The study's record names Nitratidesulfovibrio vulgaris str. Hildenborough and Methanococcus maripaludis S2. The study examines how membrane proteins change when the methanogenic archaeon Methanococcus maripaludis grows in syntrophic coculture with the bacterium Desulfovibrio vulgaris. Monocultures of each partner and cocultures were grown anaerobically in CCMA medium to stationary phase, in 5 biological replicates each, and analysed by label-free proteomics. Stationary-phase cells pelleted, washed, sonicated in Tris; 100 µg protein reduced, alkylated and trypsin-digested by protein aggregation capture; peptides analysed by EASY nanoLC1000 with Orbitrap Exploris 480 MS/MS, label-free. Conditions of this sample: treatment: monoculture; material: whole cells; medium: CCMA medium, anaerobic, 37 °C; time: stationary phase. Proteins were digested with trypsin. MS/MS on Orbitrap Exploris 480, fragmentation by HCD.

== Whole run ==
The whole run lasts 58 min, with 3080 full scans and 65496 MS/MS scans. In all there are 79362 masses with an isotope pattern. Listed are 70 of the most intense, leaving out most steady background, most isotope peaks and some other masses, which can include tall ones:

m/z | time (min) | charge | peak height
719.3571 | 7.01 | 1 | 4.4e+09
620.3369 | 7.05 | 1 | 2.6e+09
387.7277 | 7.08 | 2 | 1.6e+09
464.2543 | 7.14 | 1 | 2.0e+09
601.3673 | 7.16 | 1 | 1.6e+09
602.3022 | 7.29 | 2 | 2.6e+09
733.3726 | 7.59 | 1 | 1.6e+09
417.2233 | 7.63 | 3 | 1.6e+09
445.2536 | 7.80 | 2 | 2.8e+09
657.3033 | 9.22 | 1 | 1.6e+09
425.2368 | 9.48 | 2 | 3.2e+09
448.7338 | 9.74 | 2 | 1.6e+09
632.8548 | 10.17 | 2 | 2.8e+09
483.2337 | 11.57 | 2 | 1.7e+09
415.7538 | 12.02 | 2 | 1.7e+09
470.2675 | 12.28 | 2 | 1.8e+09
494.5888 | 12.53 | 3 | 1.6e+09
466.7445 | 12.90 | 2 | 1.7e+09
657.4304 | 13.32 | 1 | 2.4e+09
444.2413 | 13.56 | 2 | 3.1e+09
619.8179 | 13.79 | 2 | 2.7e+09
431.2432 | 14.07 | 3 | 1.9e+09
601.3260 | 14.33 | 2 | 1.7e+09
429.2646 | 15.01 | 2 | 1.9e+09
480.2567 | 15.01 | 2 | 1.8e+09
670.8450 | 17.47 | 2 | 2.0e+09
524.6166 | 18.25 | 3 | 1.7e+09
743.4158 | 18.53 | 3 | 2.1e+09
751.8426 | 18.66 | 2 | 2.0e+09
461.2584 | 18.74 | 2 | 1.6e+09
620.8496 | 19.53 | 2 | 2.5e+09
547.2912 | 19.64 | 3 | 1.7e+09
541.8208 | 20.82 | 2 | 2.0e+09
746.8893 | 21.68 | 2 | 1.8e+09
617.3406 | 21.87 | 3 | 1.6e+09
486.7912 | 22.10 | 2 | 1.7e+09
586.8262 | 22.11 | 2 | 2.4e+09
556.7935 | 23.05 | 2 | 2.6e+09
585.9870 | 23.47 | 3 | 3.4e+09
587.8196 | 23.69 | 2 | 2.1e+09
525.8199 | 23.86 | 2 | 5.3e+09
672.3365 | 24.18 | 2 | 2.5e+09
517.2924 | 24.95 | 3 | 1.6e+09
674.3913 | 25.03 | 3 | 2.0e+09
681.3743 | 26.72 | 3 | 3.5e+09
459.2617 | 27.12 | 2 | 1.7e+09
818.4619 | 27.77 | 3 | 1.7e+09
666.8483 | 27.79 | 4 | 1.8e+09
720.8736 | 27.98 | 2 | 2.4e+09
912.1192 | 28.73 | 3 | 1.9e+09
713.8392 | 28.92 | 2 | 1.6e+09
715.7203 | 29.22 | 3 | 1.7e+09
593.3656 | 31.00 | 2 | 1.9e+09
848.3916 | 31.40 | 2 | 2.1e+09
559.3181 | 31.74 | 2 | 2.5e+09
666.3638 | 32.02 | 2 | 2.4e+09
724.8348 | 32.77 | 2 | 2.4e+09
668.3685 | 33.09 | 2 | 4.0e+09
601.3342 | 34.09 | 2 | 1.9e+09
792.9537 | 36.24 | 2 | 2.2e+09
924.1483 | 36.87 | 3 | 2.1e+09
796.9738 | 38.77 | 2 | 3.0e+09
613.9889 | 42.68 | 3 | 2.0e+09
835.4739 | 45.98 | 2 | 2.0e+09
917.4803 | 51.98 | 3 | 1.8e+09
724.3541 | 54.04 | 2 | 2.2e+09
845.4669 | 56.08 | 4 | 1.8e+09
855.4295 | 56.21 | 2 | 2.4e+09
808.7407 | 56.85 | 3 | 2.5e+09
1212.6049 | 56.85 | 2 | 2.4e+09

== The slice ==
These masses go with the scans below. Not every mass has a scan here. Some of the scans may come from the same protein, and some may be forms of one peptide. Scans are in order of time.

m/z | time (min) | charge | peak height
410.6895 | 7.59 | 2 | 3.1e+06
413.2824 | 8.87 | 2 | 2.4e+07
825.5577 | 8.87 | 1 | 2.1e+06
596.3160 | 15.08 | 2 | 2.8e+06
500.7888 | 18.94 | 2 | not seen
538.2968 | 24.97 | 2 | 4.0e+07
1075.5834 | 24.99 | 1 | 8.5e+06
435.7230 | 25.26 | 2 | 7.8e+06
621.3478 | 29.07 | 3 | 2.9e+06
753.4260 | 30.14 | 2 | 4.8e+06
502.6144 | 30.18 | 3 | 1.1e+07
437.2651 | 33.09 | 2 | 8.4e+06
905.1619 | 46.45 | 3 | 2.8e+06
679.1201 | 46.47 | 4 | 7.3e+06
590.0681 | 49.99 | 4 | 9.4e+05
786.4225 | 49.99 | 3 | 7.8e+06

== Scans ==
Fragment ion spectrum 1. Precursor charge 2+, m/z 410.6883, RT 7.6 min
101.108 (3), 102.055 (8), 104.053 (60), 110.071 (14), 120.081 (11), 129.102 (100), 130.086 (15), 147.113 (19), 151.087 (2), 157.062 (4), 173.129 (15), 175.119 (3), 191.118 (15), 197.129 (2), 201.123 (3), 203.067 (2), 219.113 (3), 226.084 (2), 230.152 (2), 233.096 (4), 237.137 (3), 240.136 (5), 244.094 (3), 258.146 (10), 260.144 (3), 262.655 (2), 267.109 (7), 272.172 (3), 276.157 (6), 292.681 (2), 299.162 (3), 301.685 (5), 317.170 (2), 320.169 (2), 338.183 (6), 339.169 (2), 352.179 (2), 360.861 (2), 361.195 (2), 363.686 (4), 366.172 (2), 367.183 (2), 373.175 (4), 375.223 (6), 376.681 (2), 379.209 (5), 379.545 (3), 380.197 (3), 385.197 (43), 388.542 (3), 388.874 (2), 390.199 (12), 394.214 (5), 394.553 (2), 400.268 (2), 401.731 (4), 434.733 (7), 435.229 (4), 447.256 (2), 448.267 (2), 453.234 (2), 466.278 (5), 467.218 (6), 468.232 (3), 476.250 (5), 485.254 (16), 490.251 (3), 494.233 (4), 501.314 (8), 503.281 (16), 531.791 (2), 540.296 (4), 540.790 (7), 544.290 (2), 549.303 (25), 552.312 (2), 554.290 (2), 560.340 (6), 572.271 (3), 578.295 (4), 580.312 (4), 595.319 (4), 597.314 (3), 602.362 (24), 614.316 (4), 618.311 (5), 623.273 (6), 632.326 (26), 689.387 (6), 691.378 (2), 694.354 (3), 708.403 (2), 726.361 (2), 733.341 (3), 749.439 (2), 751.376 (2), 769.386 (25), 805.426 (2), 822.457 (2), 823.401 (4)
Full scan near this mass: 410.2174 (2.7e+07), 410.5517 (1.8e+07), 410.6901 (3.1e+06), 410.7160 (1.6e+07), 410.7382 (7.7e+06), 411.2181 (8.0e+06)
Peaks accounted for:
* 129.102 = y1-H2O
* 147.113 = y1
* 503.281 = y4
* 130.086 = y1-NH3
* 618.311 = y5
* 101.108 = imm(K)
* 733.341 = y6
* 203.067 = b2
Call: SDDDQIK, likely
Probably mixed in: MKTVHEINEK (3+, m/z 410.22): b2 260.144, y2 276.157, y3 390.199, y5 632.326, b6 726.361, y6 769.386

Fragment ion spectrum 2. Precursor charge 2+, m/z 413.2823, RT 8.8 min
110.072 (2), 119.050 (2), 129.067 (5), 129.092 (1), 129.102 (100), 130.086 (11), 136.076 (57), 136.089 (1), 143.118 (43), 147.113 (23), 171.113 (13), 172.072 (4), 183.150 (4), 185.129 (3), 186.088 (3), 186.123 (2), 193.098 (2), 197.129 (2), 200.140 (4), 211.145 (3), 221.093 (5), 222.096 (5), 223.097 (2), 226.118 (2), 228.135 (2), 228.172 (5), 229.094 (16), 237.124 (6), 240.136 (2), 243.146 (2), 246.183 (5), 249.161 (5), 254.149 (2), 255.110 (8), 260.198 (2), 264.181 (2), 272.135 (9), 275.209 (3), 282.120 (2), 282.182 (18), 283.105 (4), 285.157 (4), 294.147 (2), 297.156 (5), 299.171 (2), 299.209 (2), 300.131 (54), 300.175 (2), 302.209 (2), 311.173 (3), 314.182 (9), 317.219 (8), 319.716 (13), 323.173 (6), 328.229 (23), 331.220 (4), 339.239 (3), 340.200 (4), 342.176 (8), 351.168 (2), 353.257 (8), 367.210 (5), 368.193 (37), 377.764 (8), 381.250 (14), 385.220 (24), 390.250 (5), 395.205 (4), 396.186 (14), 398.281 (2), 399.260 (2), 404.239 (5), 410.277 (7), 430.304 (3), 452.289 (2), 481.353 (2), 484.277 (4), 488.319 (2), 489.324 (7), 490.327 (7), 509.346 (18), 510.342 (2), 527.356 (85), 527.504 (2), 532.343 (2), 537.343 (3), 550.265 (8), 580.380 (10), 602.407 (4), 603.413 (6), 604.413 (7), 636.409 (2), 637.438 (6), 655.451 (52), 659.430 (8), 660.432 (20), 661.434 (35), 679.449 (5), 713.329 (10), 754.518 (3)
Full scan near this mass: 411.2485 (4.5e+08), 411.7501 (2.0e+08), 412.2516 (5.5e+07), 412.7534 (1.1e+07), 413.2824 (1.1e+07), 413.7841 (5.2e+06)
Peaks accounted for:
* 129.102 = y1-H2O
* 527.356 = y5
* 655.451 = y6
* 143.118 = a2
* 661.434 = b7-H2O
* 147.113 = y1
* 328.229 = y6++
* 509.346 = b5
* 282.182 = b3-NH3
* 381.250 = int PIAV
* 171.113 = b2
* 319.716 = y6-NH3++
* 130.086 = y1-NH3
* 580.380 = b6
* 317.219 = y3
* 377.764 = y7++
* 410.277 = int KPIA
* 246.183 = y2
* 228.172 = y2-H2O
* 679.449 = b7
* 331.220 = b7-H2O++
* 754.518 = y7
* 430.304 = y4
* 339.239 = int KPI
* 481.353 = a5
* 264.181 = y5++
* 299.209 = b3
Call: AVKPIAVK, near certain

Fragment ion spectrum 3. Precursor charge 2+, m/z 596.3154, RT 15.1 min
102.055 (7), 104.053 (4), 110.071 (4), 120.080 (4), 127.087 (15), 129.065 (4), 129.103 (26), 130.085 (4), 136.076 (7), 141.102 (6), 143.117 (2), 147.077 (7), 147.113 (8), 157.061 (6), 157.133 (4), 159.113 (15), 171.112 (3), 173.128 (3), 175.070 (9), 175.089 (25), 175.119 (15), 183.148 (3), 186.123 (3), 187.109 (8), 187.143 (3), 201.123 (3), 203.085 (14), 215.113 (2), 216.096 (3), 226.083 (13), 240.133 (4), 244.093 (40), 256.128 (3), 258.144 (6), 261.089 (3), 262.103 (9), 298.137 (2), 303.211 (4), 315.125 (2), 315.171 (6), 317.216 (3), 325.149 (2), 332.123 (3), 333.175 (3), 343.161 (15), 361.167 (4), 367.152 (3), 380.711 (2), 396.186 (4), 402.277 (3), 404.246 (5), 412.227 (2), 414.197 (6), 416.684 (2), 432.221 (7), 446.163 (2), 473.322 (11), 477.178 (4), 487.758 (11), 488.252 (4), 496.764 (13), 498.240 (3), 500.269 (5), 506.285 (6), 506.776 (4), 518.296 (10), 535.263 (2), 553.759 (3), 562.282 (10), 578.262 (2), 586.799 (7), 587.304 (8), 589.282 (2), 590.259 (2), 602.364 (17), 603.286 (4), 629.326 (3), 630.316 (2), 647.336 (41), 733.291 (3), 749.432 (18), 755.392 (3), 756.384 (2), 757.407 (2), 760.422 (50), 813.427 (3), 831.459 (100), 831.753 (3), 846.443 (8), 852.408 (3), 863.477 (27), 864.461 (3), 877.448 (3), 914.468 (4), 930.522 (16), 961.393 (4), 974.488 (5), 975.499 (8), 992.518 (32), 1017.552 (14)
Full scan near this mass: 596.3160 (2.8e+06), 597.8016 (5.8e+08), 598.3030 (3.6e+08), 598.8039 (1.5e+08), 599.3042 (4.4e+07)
Peaks accounted for:
* 831.459 = y8
* 760.422 = y7
* 647.336 = y6
* 244.093 = b3-H2O
* 129.103 = y1-H2O
* 930.522 = y9
* 159.113 = int SV-CO
* 343.161 = b4-H2O
* 1017.552 = y10
* 518.296 = y5
* 175.070 = b2
* 262.103 = b3
* 147.113 = y1
* 587.304 = p-H2O++
* 187.109 = int SV
* 102.055 = imm(E)
* 147.077 = a2
* 315.171 = y6-H2O++
* 414.197 = b5-H2O
* 258.144 = int SVA
* 157.061 = b2-H2O
* 404.246 = y4
* 500.269 = y10-H2O++
* 361.167 = b4
* 240.133 = int SVA-H2O
* 130.085 = y1-NH3
* 333.175 = a4
* 317.216 = y3
* 629.326 = y6-H2O
* 171.112 = int VA
* 380.711 = y7++
* 630.316 = y6-NH3
* 143.117 = int VA-CO
Call: SSSVAIENSGIK, near certain

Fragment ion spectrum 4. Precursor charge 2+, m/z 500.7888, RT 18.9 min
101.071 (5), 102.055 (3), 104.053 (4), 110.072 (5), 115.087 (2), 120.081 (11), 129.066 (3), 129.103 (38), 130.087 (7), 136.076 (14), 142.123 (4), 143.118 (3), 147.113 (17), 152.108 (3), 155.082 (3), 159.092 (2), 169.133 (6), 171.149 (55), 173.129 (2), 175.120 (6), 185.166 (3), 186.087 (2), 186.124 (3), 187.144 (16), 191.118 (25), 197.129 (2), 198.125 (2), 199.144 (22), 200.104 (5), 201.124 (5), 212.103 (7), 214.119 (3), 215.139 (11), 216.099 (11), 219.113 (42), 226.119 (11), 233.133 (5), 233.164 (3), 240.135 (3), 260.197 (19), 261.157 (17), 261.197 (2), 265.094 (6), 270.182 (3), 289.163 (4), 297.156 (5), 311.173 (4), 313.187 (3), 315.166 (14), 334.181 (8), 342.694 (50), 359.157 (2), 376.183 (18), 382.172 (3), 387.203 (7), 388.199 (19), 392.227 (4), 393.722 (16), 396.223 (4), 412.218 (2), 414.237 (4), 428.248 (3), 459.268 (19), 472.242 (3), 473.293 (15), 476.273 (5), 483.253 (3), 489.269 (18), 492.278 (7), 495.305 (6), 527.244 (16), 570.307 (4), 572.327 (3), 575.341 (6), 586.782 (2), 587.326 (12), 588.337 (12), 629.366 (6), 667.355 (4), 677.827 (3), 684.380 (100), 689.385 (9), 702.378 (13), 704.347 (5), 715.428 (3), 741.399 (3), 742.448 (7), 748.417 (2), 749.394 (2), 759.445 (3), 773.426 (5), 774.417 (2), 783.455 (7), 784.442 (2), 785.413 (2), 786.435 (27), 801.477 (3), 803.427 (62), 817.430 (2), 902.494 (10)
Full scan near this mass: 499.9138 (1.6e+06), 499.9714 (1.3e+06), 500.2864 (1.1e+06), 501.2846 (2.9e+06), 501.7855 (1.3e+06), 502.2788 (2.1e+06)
Peaks accounted for:
* 129.103 = y1-H2O
* 786.435 = y7
* 260.197 = y2
* 147.113 = y1
* 187.144 = a2
* 393.722 = y7++
* 215.139 = b2
* 689.385 = y6
* 492.278 = p-NH3++
* 130.087 = y1-NH3
* 575.341 = y5
* 476.273 = y4
* 197.129 = b2-H2O
Call: LTPNVTDIK, very likely

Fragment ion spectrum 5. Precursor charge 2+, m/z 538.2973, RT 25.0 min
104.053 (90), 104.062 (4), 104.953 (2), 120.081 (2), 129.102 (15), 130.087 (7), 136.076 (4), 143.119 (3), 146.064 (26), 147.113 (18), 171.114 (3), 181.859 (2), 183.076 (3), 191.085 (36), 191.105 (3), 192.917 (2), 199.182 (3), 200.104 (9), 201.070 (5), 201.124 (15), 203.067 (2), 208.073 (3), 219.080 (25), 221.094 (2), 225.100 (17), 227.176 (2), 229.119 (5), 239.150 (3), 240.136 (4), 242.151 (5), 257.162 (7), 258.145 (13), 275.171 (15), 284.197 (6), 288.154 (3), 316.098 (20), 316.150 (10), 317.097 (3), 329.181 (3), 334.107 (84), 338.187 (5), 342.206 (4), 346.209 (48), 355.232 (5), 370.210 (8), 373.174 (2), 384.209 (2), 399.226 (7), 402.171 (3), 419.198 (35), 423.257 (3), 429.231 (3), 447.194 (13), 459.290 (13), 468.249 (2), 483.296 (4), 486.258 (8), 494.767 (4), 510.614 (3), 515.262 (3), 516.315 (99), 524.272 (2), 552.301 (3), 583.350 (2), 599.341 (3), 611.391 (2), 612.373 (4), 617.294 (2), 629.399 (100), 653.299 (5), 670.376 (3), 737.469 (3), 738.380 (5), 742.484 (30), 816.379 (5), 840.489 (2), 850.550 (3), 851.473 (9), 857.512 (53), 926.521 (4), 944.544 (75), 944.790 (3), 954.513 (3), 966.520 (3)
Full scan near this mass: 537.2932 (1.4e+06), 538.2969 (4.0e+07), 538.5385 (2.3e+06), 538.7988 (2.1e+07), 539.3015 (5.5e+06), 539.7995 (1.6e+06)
Peaks accounted for:
* 629.399 = y6
* 516.315 = y5
* 104.053 = imm(M)
* 334.107 = b3
* 944.544 = y9
* 857.512 = y8
* 346.209 = y3
* 191.085 = a2
* 419.198 = a4
* 742.484 = y7
* 219.080 = b2
* 316.098 = b3-H2O
* 147.113 = y1
* 201.124 = int DI-CO
* 275.171 = y2
* 129.102 = y1-H2O
* 258.145 = y2-NH3
* 447.194 = b4
* 459.290 = y4
* 316.150 = int SDI
* 200.104 = int AQ
* 370.210 = int GIAQ
* 257.162 = y2-H2O
* 130.087 = y1-NH3
* 399.226 = int DIIG
* 284.197 = int IIG
* 355.232 = int IGIA
* 229.119 = int DI
* 201.070 = b2-H2O
* 242.151 = int GIA
* 612.373 = y6-NH3
* 199.182 = int II-CO
* 171.114 = int IG
* 143.119 = int IG-CO
* 329.181 = y3-NH3
* 203.067 = int SD
* 617.294 = b6
* 840.489 = y8-NH3
* 227.176 = int II
Call: MSDIIGIAQK, near certain

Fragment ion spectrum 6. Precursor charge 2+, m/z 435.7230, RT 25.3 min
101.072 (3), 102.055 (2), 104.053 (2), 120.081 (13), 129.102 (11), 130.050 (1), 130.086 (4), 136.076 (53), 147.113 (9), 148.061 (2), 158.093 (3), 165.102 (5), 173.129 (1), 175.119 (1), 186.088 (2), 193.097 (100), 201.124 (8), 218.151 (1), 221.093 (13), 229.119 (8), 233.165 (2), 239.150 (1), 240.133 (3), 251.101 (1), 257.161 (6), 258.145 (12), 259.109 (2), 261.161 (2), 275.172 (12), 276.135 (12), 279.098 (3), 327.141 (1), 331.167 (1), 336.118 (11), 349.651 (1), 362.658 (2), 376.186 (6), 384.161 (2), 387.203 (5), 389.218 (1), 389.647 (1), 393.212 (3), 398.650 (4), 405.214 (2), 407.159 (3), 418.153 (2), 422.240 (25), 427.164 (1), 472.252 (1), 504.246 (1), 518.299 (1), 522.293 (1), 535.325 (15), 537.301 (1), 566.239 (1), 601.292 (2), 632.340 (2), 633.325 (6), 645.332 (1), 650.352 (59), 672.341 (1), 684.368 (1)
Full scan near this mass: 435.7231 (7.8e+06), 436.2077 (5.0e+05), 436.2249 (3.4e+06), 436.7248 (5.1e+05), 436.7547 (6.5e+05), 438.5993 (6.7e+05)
Peaks accounted for:
* 193.097 = a2
* 650.352 = y5
* 136.076 = imm(Y)
* 422.240 = y3
* 535.325 = y4
* 120.081 = imm(F)
* 221.093 = b2
* 258.145 = y2-NH3
* 276.135 = int FQ
* 275.172 = y2
* 129.102 = y1-H2O
* 336.118 = b3
* 147.113 = y1
* 201.124 = int DI-CO
* 229.119 = int DI
* 257.161 = y2-H2O
* 633.325 = y5-NH3
* 376.186 = int DIF
* 130.086 = y1-NH3
* 279.098 = int YD
* 101.072 = imm(Q)
* 632.340 = y5-H2O
* 233.165 = int IF-CO
* 261.161 = int IF
* 405.214 = y3-NH3
* 504.246 = int DIFQ
* 518.299 = y4-NH3
* 389.218 = int IFQ
* 251.101 = int YD-CO
Call: GYDIFQK, near certain

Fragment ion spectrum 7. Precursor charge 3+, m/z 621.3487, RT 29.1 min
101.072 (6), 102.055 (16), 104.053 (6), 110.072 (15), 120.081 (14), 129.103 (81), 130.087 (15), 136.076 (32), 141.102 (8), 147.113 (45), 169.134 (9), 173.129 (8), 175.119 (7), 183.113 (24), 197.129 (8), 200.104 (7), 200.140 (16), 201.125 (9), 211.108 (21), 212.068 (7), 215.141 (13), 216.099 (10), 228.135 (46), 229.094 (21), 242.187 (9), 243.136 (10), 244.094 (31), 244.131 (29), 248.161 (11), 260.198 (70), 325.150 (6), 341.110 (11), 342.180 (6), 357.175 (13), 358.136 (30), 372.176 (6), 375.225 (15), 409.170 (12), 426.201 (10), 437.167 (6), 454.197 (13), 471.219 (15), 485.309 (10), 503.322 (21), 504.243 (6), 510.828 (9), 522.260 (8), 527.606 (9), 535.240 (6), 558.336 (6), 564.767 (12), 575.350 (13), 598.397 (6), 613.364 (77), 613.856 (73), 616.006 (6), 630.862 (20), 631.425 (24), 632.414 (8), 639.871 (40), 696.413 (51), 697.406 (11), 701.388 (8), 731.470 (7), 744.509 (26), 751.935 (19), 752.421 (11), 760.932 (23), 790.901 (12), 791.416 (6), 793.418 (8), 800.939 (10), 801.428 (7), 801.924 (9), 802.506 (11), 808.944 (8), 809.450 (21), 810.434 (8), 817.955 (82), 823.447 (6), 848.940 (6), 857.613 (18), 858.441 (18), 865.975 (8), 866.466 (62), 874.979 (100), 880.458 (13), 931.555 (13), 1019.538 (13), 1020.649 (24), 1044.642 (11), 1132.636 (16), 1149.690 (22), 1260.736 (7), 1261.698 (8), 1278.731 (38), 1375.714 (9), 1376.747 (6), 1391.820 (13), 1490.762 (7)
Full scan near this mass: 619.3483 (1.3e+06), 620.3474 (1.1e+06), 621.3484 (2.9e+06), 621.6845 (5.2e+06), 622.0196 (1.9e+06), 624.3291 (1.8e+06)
Peaks accounted for:
* 874.979 = y14++
* 817.955 = y13++
* 129.103 = y1-H2O
* 260.198 = y2
* 866.466 = y14-NH3++
* 696.413 = y11++
* 228.135 = b2
* 147.113 = y1
* 639.871 = y10++
* 1278.731 = y10
* 136.076 = imm(Y)
* 244.094 = int NE
* 358.136 = int NNE
* 244.131 = int KD
* 1020.649 = y8
* 760.932 = y12++
* 1149.690 = y9
* 211.108 = b2-NH3
* 229.094 = int NN
* 503.322 = y4
* 809.450 = y13-NH3++
* 630.862 = y10-H2O++
* 751.935 = y12-H2O++
* 200.140 = a2
* 102.055 = imm(E)
* 375.225 = y3
* 130.087 = y1-NH3
* 471.219 = b4
* 454.197 = b4-NH3
* 575.350 = y9++
* 1391.820 = y11
* 215.141 = int EI-CO
* 752.421 = y12-NH3++
* 243.136 = int EI
* 485.309 = y4-H2O
* 216.099 = int NE-CO
* 801.924 = b13++
* 242.187 = y2-H2O
* 510.828 = y8++
* 808.944 = y13-H2O++
* 793.418 = b13-NH3++
* 865.975 = y14-H2O++
* 1261.698 = y10-NH3
* 325.150 = b3-NH3
* 342.180 = b3
* 372.176 = int EIE
* 535.240 = int IEEY
Call: INNEIEEYLLKKDLK, near certain

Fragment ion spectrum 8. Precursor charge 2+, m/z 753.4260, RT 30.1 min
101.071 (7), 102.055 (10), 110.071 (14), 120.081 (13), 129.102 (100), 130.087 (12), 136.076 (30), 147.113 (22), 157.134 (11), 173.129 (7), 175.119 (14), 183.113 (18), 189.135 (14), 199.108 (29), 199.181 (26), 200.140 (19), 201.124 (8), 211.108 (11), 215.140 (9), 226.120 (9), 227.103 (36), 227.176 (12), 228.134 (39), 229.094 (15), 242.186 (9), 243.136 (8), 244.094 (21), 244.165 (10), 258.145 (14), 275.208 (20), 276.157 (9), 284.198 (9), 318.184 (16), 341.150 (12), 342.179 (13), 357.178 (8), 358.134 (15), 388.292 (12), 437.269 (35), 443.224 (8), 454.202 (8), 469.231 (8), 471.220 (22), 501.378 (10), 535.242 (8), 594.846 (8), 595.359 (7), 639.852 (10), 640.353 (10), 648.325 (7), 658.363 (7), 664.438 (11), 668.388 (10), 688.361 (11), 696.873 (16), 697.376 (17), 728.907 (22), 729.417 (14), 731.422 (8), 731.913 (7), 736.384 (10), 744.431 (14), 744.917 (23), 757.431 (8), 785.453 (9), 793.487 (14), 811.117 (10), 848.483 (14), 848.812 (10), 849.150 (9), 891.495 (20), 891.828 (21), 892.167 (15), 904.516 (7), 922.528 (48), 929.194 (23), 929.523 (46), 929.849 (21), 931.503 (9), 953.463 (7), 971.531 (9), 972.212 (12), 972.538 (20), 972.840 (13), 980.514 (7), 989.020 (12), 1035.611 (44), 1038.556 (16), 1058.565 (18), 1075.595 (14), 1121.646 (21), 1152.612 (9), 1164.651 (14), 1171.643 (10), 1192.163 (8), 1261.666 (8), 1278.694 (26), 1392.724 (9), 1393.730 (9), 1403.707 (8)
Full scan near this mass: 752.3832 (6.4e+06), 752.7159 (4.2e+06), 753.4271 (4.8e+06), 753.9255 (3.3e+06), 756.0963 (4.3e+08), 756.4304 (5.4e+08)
Against scan 7, the neutral mass is about 356.19 Da lighter. Recurring here: scan 7's b2, b3, b4 and y1. Moved by the same mass, divided by the ion's charge: scan 7's y9 to 793.487 (y6 here), y10 to 922.528 (y7 here), y11 to 1035.611 (y8 here), y13++ to 639.852 (y10++ here), y14++ to 696.873 (y11++ here).
Peaks accounted for:
* 129.102 = y1-H2O
* 922.528 = y7
* 1035.611 = y8
* 228.134 = b2
* 136.076 = imm(Y)
* 1278.694 = y10
* 471.220 = b4
* 147.113 = y1
* 275.208 = y2
* 200.140 = a2
* 697.376 = y11++ M+1
* 696.873 = y11++
* 358.134 = int NNE
* 1164.651 = y9
* 793.487 = y6
* 342.179 = b3
* 388.292 = y3
* 130.087 = y1-NH3
* 664.438 = y5
* 688.361 = y11-NH3++
* 211.108 = b2-NH3
* 640.353 = y10++ M+1
* 639.852 = y10++
* 102.055 = imm(E)
* 501.378 = y4
* 357.178 = int NEI
* 443.224 = a4
* 1261.666 = y10-NH3
* 535.242 = int IEEY
* 904.516 = y7-H2O
Call: INNEIEEYLLKK, very likely

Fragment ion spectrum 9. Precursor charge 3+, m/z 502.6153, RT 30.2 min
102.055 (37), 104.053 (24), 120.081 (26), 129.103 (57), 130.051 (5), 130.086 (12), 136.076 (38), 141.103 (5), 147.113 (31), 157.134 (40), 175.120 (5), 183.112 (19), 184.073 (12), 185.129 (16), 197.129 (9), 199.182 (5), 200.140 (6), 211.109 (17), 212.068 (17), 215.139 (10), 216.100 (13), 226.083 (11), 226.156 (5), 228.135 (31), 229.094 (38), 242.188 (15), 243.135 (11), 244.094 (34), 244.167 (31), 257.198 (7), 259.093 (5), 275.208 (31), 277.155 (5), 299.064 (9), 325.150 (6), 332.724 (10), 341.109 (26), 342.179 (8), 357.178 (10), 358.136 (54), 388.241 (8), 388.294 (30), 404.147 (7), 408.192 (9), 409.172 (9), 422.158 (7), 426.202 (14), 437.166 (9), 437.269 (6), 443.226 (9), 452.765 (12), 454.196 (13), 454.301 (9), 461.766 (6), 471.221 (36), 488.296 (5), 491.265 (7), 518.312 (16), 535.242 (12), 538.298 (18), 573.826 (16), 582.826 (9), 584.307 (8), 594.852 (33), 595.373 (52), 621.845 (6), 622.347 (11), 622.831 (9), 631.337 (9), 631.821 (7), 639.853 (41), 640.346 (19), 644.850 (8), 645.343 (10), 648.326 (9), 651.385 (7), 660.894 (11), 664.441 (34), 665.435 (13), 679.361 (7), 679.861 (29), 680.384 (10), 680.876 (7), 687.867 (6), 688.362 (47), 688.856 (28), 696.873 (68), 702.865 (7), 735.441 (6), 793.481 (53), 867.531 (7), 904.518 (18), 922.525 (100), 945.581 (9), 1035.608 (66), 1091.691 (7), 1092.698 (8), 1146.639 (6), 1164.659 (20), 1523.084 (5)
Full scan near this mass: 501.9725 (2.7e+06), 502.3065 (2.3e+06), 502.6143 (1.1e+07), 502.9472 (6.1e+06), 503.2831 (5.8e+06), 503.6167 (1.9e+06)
Same neutral mass as scan 8, in a different charge state and at about the same time. Shared peaks include that scan's y3, y5, y6, y7, y8, y9, y10++ and y11++.
Peaks accounted for:
* 922.525 = y7
* 696.873 = y11++
* 1035.608 = y8
* 129.103 = y1-H2O
* 358.136 = int NNE
* 793.481 = y6
* 688.362 = y11-NH3++
* 639.853 = y10++
* 229.094 = int NN
* 136.076 = imm(Y)
* 102.055 = imm(E)
* 471.221 = b4
* 244.094 = int NE
* 664.441 = y5
* 275.208 = y2
* 147.113 = y1
* 228.135 = b2
* 388.294 = y3
* 1164.659 = y9
* 904.518 = y7-H2O
* 211.109 = b2-NH3
* 573.826 = y9-H2O++
* 518.312 = y8++
* 242.188 = int LK
* 454.196 = b4-NH3
* 216.100 = int NE-CO
* 452.765 = y7-H2O++
* 535.242 = int IEEY
* 130.086 = y1-NH3
* 226.083 = int NE-H2O
* 243.135 = int EI
* 357.178 = int NEI
* 215.139 = int EI-CO
* 332.724 = y5++
* 631.337 = y10-NH3++
* 582.826 = y9++
* 443.226 = a4
* 342.179 = b3
* 388.241 = y6-H2O++
* 584.307 = b5
* 422.158 = int EEY
* 257.198 = y2-H2O
* 404.147 = int EEY-H2O
* 200.140 = a2
* 325.150 = b3-NH3
* 461.766 = y7++
* 687.867 = y11-H2O++
* 1146.639 = y9-H2O
* 259.093 = int EE
* 277.155 = int YL
Call: INNEIEEYLLKK, near certain

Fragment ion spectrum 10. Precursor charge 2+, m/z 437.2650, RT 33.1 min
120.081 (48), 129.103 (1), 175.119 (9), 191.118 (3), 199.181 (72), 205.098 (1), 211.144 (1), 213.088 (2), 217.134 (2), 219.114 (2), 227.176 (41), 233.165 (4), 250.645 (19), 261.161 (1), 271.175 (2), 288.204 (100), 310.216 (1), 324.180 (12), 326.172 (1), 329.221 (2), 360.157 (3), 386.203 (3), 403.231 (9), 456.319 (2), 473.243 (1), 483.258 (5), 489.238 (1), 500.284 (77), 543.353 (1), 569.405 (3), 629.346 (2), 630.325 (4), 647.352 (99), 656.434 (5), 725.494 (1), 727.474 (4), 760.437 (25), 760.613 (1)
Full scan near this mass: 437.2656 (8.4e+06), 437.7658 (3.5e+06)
Peaks accounted for:
* 288.204 = y2
* 647.352 = y5
* 500.284 = y4
* 199.181 = a2
* 120.081 = imm(F)
* 227.176 = b2
* 760.437 = y6
* 250.645 = y4++
* 324.180 = y5++
* 403.231 = y3
* 175.119 = y1
* 483.258 = y4-NH3
* 233.165 = int LF-CO
* 630.325 = y5-NH3
* 360.157 = int FPD
* 386.203 = y3-NH3
* 271.175 = y2-NH3
* 213.088 = int PD
* 629.346 = y5-H2O
* 326.172 = int PDI
* 261.161 = int LF
* 473.243 = int LFPD
Call: LLFPDIR, near certain

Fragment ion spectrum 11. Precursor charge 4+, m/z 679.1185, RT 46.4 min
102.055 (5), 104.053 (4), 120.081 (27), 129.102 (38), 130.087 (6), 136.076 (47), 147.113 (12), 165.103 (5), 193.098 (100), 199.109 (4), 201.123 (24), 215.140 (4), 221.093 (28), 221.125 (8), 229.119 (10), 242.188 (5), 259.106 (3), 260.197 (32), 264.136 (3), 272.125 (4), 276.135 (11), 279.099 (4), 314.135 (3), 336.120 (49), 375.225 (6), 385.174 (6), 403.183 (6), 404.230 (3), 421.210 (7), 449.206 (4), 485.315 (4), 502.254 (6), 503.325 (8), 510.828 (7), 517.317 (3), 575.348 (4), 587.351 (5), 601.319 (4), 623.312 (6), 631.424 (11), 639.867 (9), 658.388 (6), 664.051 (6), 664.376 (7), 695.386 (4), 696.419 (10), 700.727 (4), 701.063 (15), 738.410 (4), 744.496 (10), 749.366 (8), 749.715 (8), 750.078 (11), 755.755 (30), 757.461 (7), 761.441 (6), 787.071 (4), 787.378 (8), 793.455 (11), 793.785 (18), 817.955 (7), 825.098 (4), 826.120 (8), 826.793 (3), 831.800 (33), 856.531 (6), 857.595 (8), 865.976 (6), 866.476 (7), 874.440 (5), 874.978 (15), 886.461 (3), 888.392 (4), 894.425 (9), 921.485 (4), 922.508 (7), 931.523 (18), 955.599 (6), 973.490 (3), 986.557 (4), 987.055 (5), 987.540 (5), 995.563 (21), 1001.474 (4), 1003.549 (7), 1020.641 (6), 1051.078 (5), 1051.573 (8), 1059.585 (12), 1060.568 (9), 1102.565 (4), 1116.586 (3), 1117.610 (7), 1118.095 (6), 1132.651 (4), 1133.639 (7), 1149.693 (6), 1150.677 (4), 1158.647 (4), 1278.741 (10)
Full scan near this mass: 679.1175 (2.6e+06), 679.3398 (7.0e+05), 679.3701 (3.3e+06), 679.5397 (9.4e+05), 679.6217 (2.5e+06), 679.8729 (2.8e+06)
Compared with scan 7, this peptide measures about 851.42 Da heavier. The peaks in common include that scan's y8++, y9, y9++, y10, y10++, y11++, y13++ and y14++.
Peaks accounted for:
* 193.098 = a2
* 336.120 = b3
* 136.076 = imm(Y)
* 129.102 = y1-H2O
* 831.800 = y20+++
* 260.197 = y2
* 755.755 = y18+++
* 221.093 = b2
* 120.081 = imm(F)
* 201.123 = int DI-CO
* 995.563 = y16++
* 931.523 = y15++
* 793.785 = y19+++ M+1
* 874.978 = y14++
* 147.113 = y1
* 1059.585 = y17++
* 276.135 = int FQ
* 793.455 = y19+++
* 631.424 = y5
* 229.119 = int DI
* 696.419 = y11++
* 1278.741 = y10
* 744.496 = y6
* 639.867 = y10++
* 503.325 = y4
* 1051.573 = y17-NH3++ M+1
* 857.595 = y7
* 866.476 = y14-NH3++
* 922.508 = y15-H2O++
* 817.955 = y13++
* 421.210 = a4
* 510.828 = y8++
* 375.225 = y3
* 664.051 = y16+++
* 1149.693 = y9
* 1020.641 = y8
* 130.087 = y1-NH3
* 865.976 = y14-H2O++
* 102.055 = imm(E)
* 242.188 = y2-H2O
* 987.055 = y16-NH3++
* 1051.078 = y17-NH3++
* 279.099 = int YD
* 1132.651 = y9-NH3
* 575.348 = y9++
* 986.557 = y16-H2O++
* 485.315 = y4-H2O
* 449.206 = b4
* 404.230 = int FQK
* 517.317 = int IFQK
Call: GYDIFQKINNEIEEYLLKKDLK, near certain

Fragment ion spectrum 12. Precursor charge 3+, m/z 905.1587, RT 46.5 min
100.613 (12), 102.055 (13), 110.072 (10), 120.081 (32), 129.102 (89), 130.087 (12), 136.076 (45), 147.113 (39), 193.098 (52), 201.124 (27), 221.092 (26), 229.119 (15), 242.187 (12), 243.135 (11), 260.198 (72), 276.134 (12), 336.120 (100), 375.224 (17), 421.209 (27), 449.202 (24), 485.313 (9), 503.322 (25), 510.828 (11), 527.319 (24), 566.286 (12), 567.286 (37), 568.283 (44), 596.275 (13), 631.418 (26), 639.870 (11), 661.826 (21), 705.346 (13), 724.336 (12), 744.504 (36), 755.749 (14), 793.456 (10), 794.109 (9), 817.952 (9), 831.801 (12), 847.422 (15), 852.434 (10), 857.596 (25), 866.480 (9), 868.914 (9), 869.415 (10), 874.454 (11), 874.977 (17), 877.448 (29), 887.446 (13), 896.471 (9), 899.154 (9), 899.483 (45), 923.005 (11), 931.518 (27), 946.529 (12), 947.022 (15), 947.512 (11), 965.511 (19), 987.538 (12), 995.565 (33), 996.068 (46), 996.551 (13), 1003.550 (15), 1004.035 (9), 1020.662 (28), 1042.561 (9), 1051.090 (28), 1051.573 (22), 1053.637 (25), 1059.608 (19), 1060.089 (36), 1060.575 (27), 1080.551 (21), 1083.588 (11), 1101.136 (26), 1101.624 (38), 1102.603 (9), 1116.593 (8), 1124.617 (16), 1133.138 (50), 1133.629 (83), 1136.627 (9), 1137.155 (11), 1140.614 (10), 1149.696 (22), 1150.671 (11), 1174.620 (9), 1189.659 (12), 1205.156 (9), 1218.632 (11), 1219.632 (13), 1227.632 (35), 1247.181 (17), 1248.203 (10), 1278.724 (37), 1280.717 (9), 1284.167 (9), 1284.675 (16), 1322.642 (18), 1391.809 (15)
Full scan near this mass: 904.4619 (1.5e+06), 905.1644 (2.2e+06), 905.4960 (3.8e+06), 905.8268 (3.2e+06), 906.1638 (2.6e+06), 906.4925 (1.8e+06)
Same neutral mass as scan 11, at another charge and at about the same time. Recurring here: that scan's y10, y10++, y13++, y14++, y15++, y16++, y17++ and y19+++.
Peaks accounted for:
* 336.120 = b3
* 129.102 = y1-H2O
* 260.198 = y2
* 193.098 = a2
* 1133.138 = y18++
* 996.068 = y16++ M+1
* 136.076 = imm(Y)
* 899.483 = p-NH3+++
* 147.113 = y1
* 1278.724 = y10
* 744.504 = y6
* 1227.632 = b20++
* 995.565 = y16++
* 120.081 = imm(F)
* 1020.662 = y8
* 1051.090 = y17-NH3++
* 421.209 = a4
* 931.518 = y15++
* 201.124 = int DI-CO
* 221.092 = b2
* 631.418 = y5
* 857.596 = y7
* 503.322 = y4
* 449.202 = b4
* 1149.696 = y9
* 661.826 = b11++
* 965.511 = b8
* 1059.608 = y17++
* 1322.642 = b11
* 375.224 = y3
* 1247.181 = y20++
* 874.977 = y14++
* 1284.675 = b21++ M+1
* 1124.617 = y18-NH3++
* 1391.809 = y11
* 847.422 = b14++
* 229.119 = int DI
* 596.275 = b5
* 102.055 = imm(E)
* 276.134 = int FQ
* 724.336 = b6
* 1189.659 = y19++
* 130.087 = y1-NH3
* 242.187 = y2-H2O
* 243.135 = int EI
* 947.512 = b8-H2O
* 510.828 = y8++
* 923.005 = y15-NH3++
* 639.870 = y10++
* 1218.632 = b20-H2O++
* 793.456 = y19+++
* 852.434 = b7
* 485.313 = y4-H2O
* 899.154 = p-H2O+++
* 817.952 = y13++
* 1284.167 = b21++
Call: GYDIFQKINNEIEEYLLKKDLK, near certain

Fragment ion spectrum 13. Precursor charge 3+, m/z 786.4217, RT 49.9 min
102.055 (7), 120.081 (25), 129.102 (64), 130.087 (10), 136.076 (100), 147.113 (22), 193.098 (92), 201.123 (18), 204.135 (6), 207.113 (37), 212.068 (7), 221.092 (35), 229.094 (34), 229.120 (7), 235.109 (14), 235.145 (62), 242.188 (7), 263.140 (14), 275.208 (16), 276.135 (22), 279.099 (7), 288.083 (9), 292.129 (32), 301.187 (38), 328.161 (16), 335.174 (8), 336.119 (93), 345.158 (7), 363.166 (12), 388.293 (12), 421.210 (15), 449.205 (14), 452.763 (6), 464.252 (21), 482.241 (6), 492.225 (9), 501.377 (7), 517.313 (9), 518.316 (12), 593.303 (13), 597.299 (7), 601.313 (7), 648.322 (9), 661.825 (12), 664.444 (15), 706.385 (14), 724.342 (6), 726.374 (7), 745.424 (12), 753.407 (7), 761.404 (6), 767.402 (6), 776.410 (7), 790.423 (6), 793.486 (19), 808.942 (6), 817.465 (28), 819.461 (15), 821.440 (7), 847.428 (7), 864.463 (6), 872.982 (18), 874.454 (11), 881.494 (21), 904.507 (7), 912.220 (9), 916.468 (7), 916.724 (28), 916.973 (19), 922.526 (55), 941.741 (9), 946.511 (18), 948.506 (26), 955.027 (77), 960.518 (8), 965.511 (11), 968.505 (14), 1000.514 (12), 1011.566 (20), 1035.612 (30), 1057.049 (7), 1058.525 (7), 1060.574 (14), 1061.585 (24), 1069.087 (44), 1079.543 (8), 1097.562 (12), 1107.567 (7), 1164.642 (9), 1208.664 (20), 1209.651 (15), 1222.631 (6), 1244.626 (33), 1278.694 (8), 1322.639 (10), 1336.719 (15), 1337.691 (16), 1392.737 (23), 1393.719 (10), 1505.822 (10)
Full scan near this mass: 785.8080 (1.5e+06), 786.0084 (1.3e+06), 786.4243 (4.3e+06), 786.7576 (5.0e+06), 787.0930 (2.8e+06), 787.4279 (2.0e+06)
Relative to scan 11, the neutral mass is about 356.20 Da lighter. The peaks in common include scan 11's b2, b3, b4 and y1. Moved by the same mass, divided by the ion's charge: scan 11's y6 to 388.293 (y3 here), y8 to 664.444 (y5 here), y9 to 793.486 (y6 here), y10 to 922.526 (y7 here), y11++ to 518.316 (y8++ here).
Peaks accounted for:
* 136.076 = imm(Y)
* 336.119 = b3
* 193.098 = a2
* 955.027 = y15++
* 129.102 = y1-H2O
* 922.526 = y7
* 1069.087 = y17++
* 221.092 = b2
* 229.094 = int NN
* 1035.612 = y8
* 817.465 = y13++
* 120.081 = imm(F)
* 1392.737 = y11
* 147.113 = y1
* 276.135 = int FQ
* 881.494 = y14++
* 1011.566 = y16++
* 793.486 = y6
* 201.123 = int DI-CO
* 946.511 = y15-NH3++
* 872.982 = y14-NH3++
* 275.208 = y2
* 421.210 = a4
* 664.444 = y5
* 449.205 = b4
* 1060.574 = y17-NH3++
* 661.825 = b11++
* 518.316 = y8++
* 1097.562 = b18-NH3++
* 388.293 = y3
* 965.511 = b8
* 130.087 = y1-NH3
* 1322.639 = b11
* 1505.822 = y12
* 517.313 = int IFQK
* 1164.642 = y9
* 1079.543 = b9
* 1278.694 = y10
* 229.120 = int DI
* 102.055 = imm(E)
* 501.377 = y4
* 753.407 = y12++
* 597.299 = b10++
* 242.188 = int KI
* 904.507 = y7-H2O
* 279.099 = int YD
* 808.942 = y13-NH3++
* 452.763 = y7-H2O++
Call: GYDIFQKINNEIEEYLLKK, near certain
Probably mixed in: SFGAFIELLEYPGK (2+, m/z 785.91): y2 204.135, b2 235.109, b3 292.129, y3 301.187, b4 363.166, y4 464.252, y7 819.461, y8 948.506, y9 1061.585, b10 1107.567, y10 1208.664, y12 1336.719

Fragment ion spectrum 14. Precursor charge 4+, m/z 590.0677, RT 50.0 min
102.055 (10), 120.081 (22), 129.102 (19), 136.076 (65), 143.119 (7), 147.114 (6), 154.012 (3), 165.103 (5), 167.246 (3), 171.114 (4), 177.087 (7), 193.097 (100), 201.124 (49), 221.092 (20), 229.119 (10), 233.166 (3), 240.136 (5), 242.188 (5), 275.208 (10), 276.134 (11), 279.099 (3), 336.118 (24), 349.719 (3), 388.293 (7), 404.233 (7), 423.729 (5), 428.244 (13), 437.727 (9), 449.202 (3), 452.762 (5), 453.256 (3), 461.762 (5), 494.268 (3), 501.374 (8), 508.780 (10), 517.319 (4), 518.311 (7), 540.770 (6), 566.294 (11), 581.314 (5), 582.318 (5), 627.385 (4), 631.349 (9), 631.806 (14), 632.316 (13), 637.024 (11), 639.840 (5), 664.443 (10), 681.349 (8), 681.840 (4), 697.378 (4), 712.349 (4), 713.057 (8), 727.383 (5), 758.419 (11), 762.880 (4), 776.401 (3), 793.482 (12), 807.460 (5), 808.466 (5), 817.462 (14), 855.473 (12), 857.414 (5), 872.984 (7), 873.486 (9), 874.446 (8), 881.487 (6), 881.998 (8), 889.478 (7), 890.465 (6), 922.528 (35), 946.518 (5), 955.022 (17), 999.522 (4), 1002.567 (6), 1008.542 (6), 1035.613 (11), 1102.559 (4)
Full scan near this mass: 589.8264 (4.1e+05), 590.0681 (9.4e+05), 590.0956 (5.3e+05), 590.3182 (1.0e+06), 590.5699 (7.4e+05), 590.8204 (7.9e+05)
Same neutral mass as scan 13, in a different charge state and at about the same time. Recurring here: that scan's y5, y6, y7, y8, y8++, y13++, y14++ and y15++.
Peaks accounted for:
* 193.097 = a2
* 136.076 = imm(Y)
* 201.124 = int DI-CO
* 922.528 = y7
* 336.118 = b3
* 120.081 = imm(F)
* 221.092 = b2
* 129.102 = y1-H2O
* 955.022 = y15++
* 817.462 = y13++
* 793.482 = y6
* 1035.613 = y8
* 637.024 = y15+++
* 276.134 = int FQ
* 102.055 = imm(E)
* 664.443 = y5
* 275.208 = y2
* 229.119 = int DI
* 631.349 = y10-NH3++
* 873.486 = y14-NH3++ M+1
* 713.057 = y17+++
* 501.374 = y4
* 518.311 = y8++
* 872.984 = y14-NH3++
* 388.293 = y3
* 1002.567 = y16-H2O++
* 147.114 = y1
* 881.487 = y14++
* 808.466 = y13-H2O++
* 639.840 = y10++
* 452.762 = y7-H2O++
* 242.188 = int KI
* 461.762 = y7++
* 946.518 = y15-NH3++
* 279.099 = int YD
* 449.202 = b4
* 453.256 = y7-NH3++
Call: GYDIFQKINNEIEEYLLKK, near certain

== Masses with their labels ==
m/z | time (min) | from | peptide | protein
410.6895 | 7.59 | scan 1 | SDDDQIK (uncertain) | Biotin synthase (A0A2L1CAG2), if the peptide is right
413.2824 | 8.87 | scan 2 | AVKPIAVK | pyrD
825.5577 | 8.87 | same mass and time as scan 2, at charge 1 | AVKPIAVK | pyrD
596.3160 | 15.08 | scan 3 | SSSVAIENSGIK | Biotin synthase (A0A2L1CAG2)
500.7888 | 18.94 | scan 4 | LTPNVTDIK | pyrD
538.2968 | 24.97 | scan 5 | MSDIIGIAQK | pyrD
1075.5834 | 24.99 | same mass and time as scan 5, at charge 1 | MSDIIGIAQK | pyrD
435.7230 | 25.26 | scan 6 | GYDIFQK | pyrD
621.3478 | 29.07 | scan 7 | INNEIEEYLLKKDLK | pyrD
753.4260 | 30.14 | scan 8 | INNEIEEYLLKK | pyrD
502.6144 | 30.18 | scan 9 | INNEIEEYLLKK | pyrD
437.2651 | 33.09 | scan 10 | LLFPDIR | Biotin synthase (A0A2L1CAG2)
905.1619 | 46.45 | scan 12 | GYDIFQKINNEIEEYLLKKDLK | pyrD
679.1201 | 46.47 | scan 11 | GYDIFQKINNEIEEYLLKKDLK | pyrD
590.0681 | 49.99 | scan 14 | GYDIFQKINNEIEEYLLKK | pyrD
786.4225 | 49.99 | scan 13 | GYDIFQKINNEIEEYLLKK | pyrD

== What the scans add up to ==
- Scans 2, 4, 5, 6, 7, 8, 9, 11, 12, 13 and 14: 8 peptides of Dihydroorotate dehydrogenase (pyrD, Q6M033). These scans cover residues 166-174, 220-227 and 273-304 of its 304 residues.
- Scans 3 and 10: 2 peptides of Biotin synthase (bioB_1, A0A2L1CAG2). These scans cover residues 105-116 and 271-277 of its 341 residues. Scan 1 may belong here too.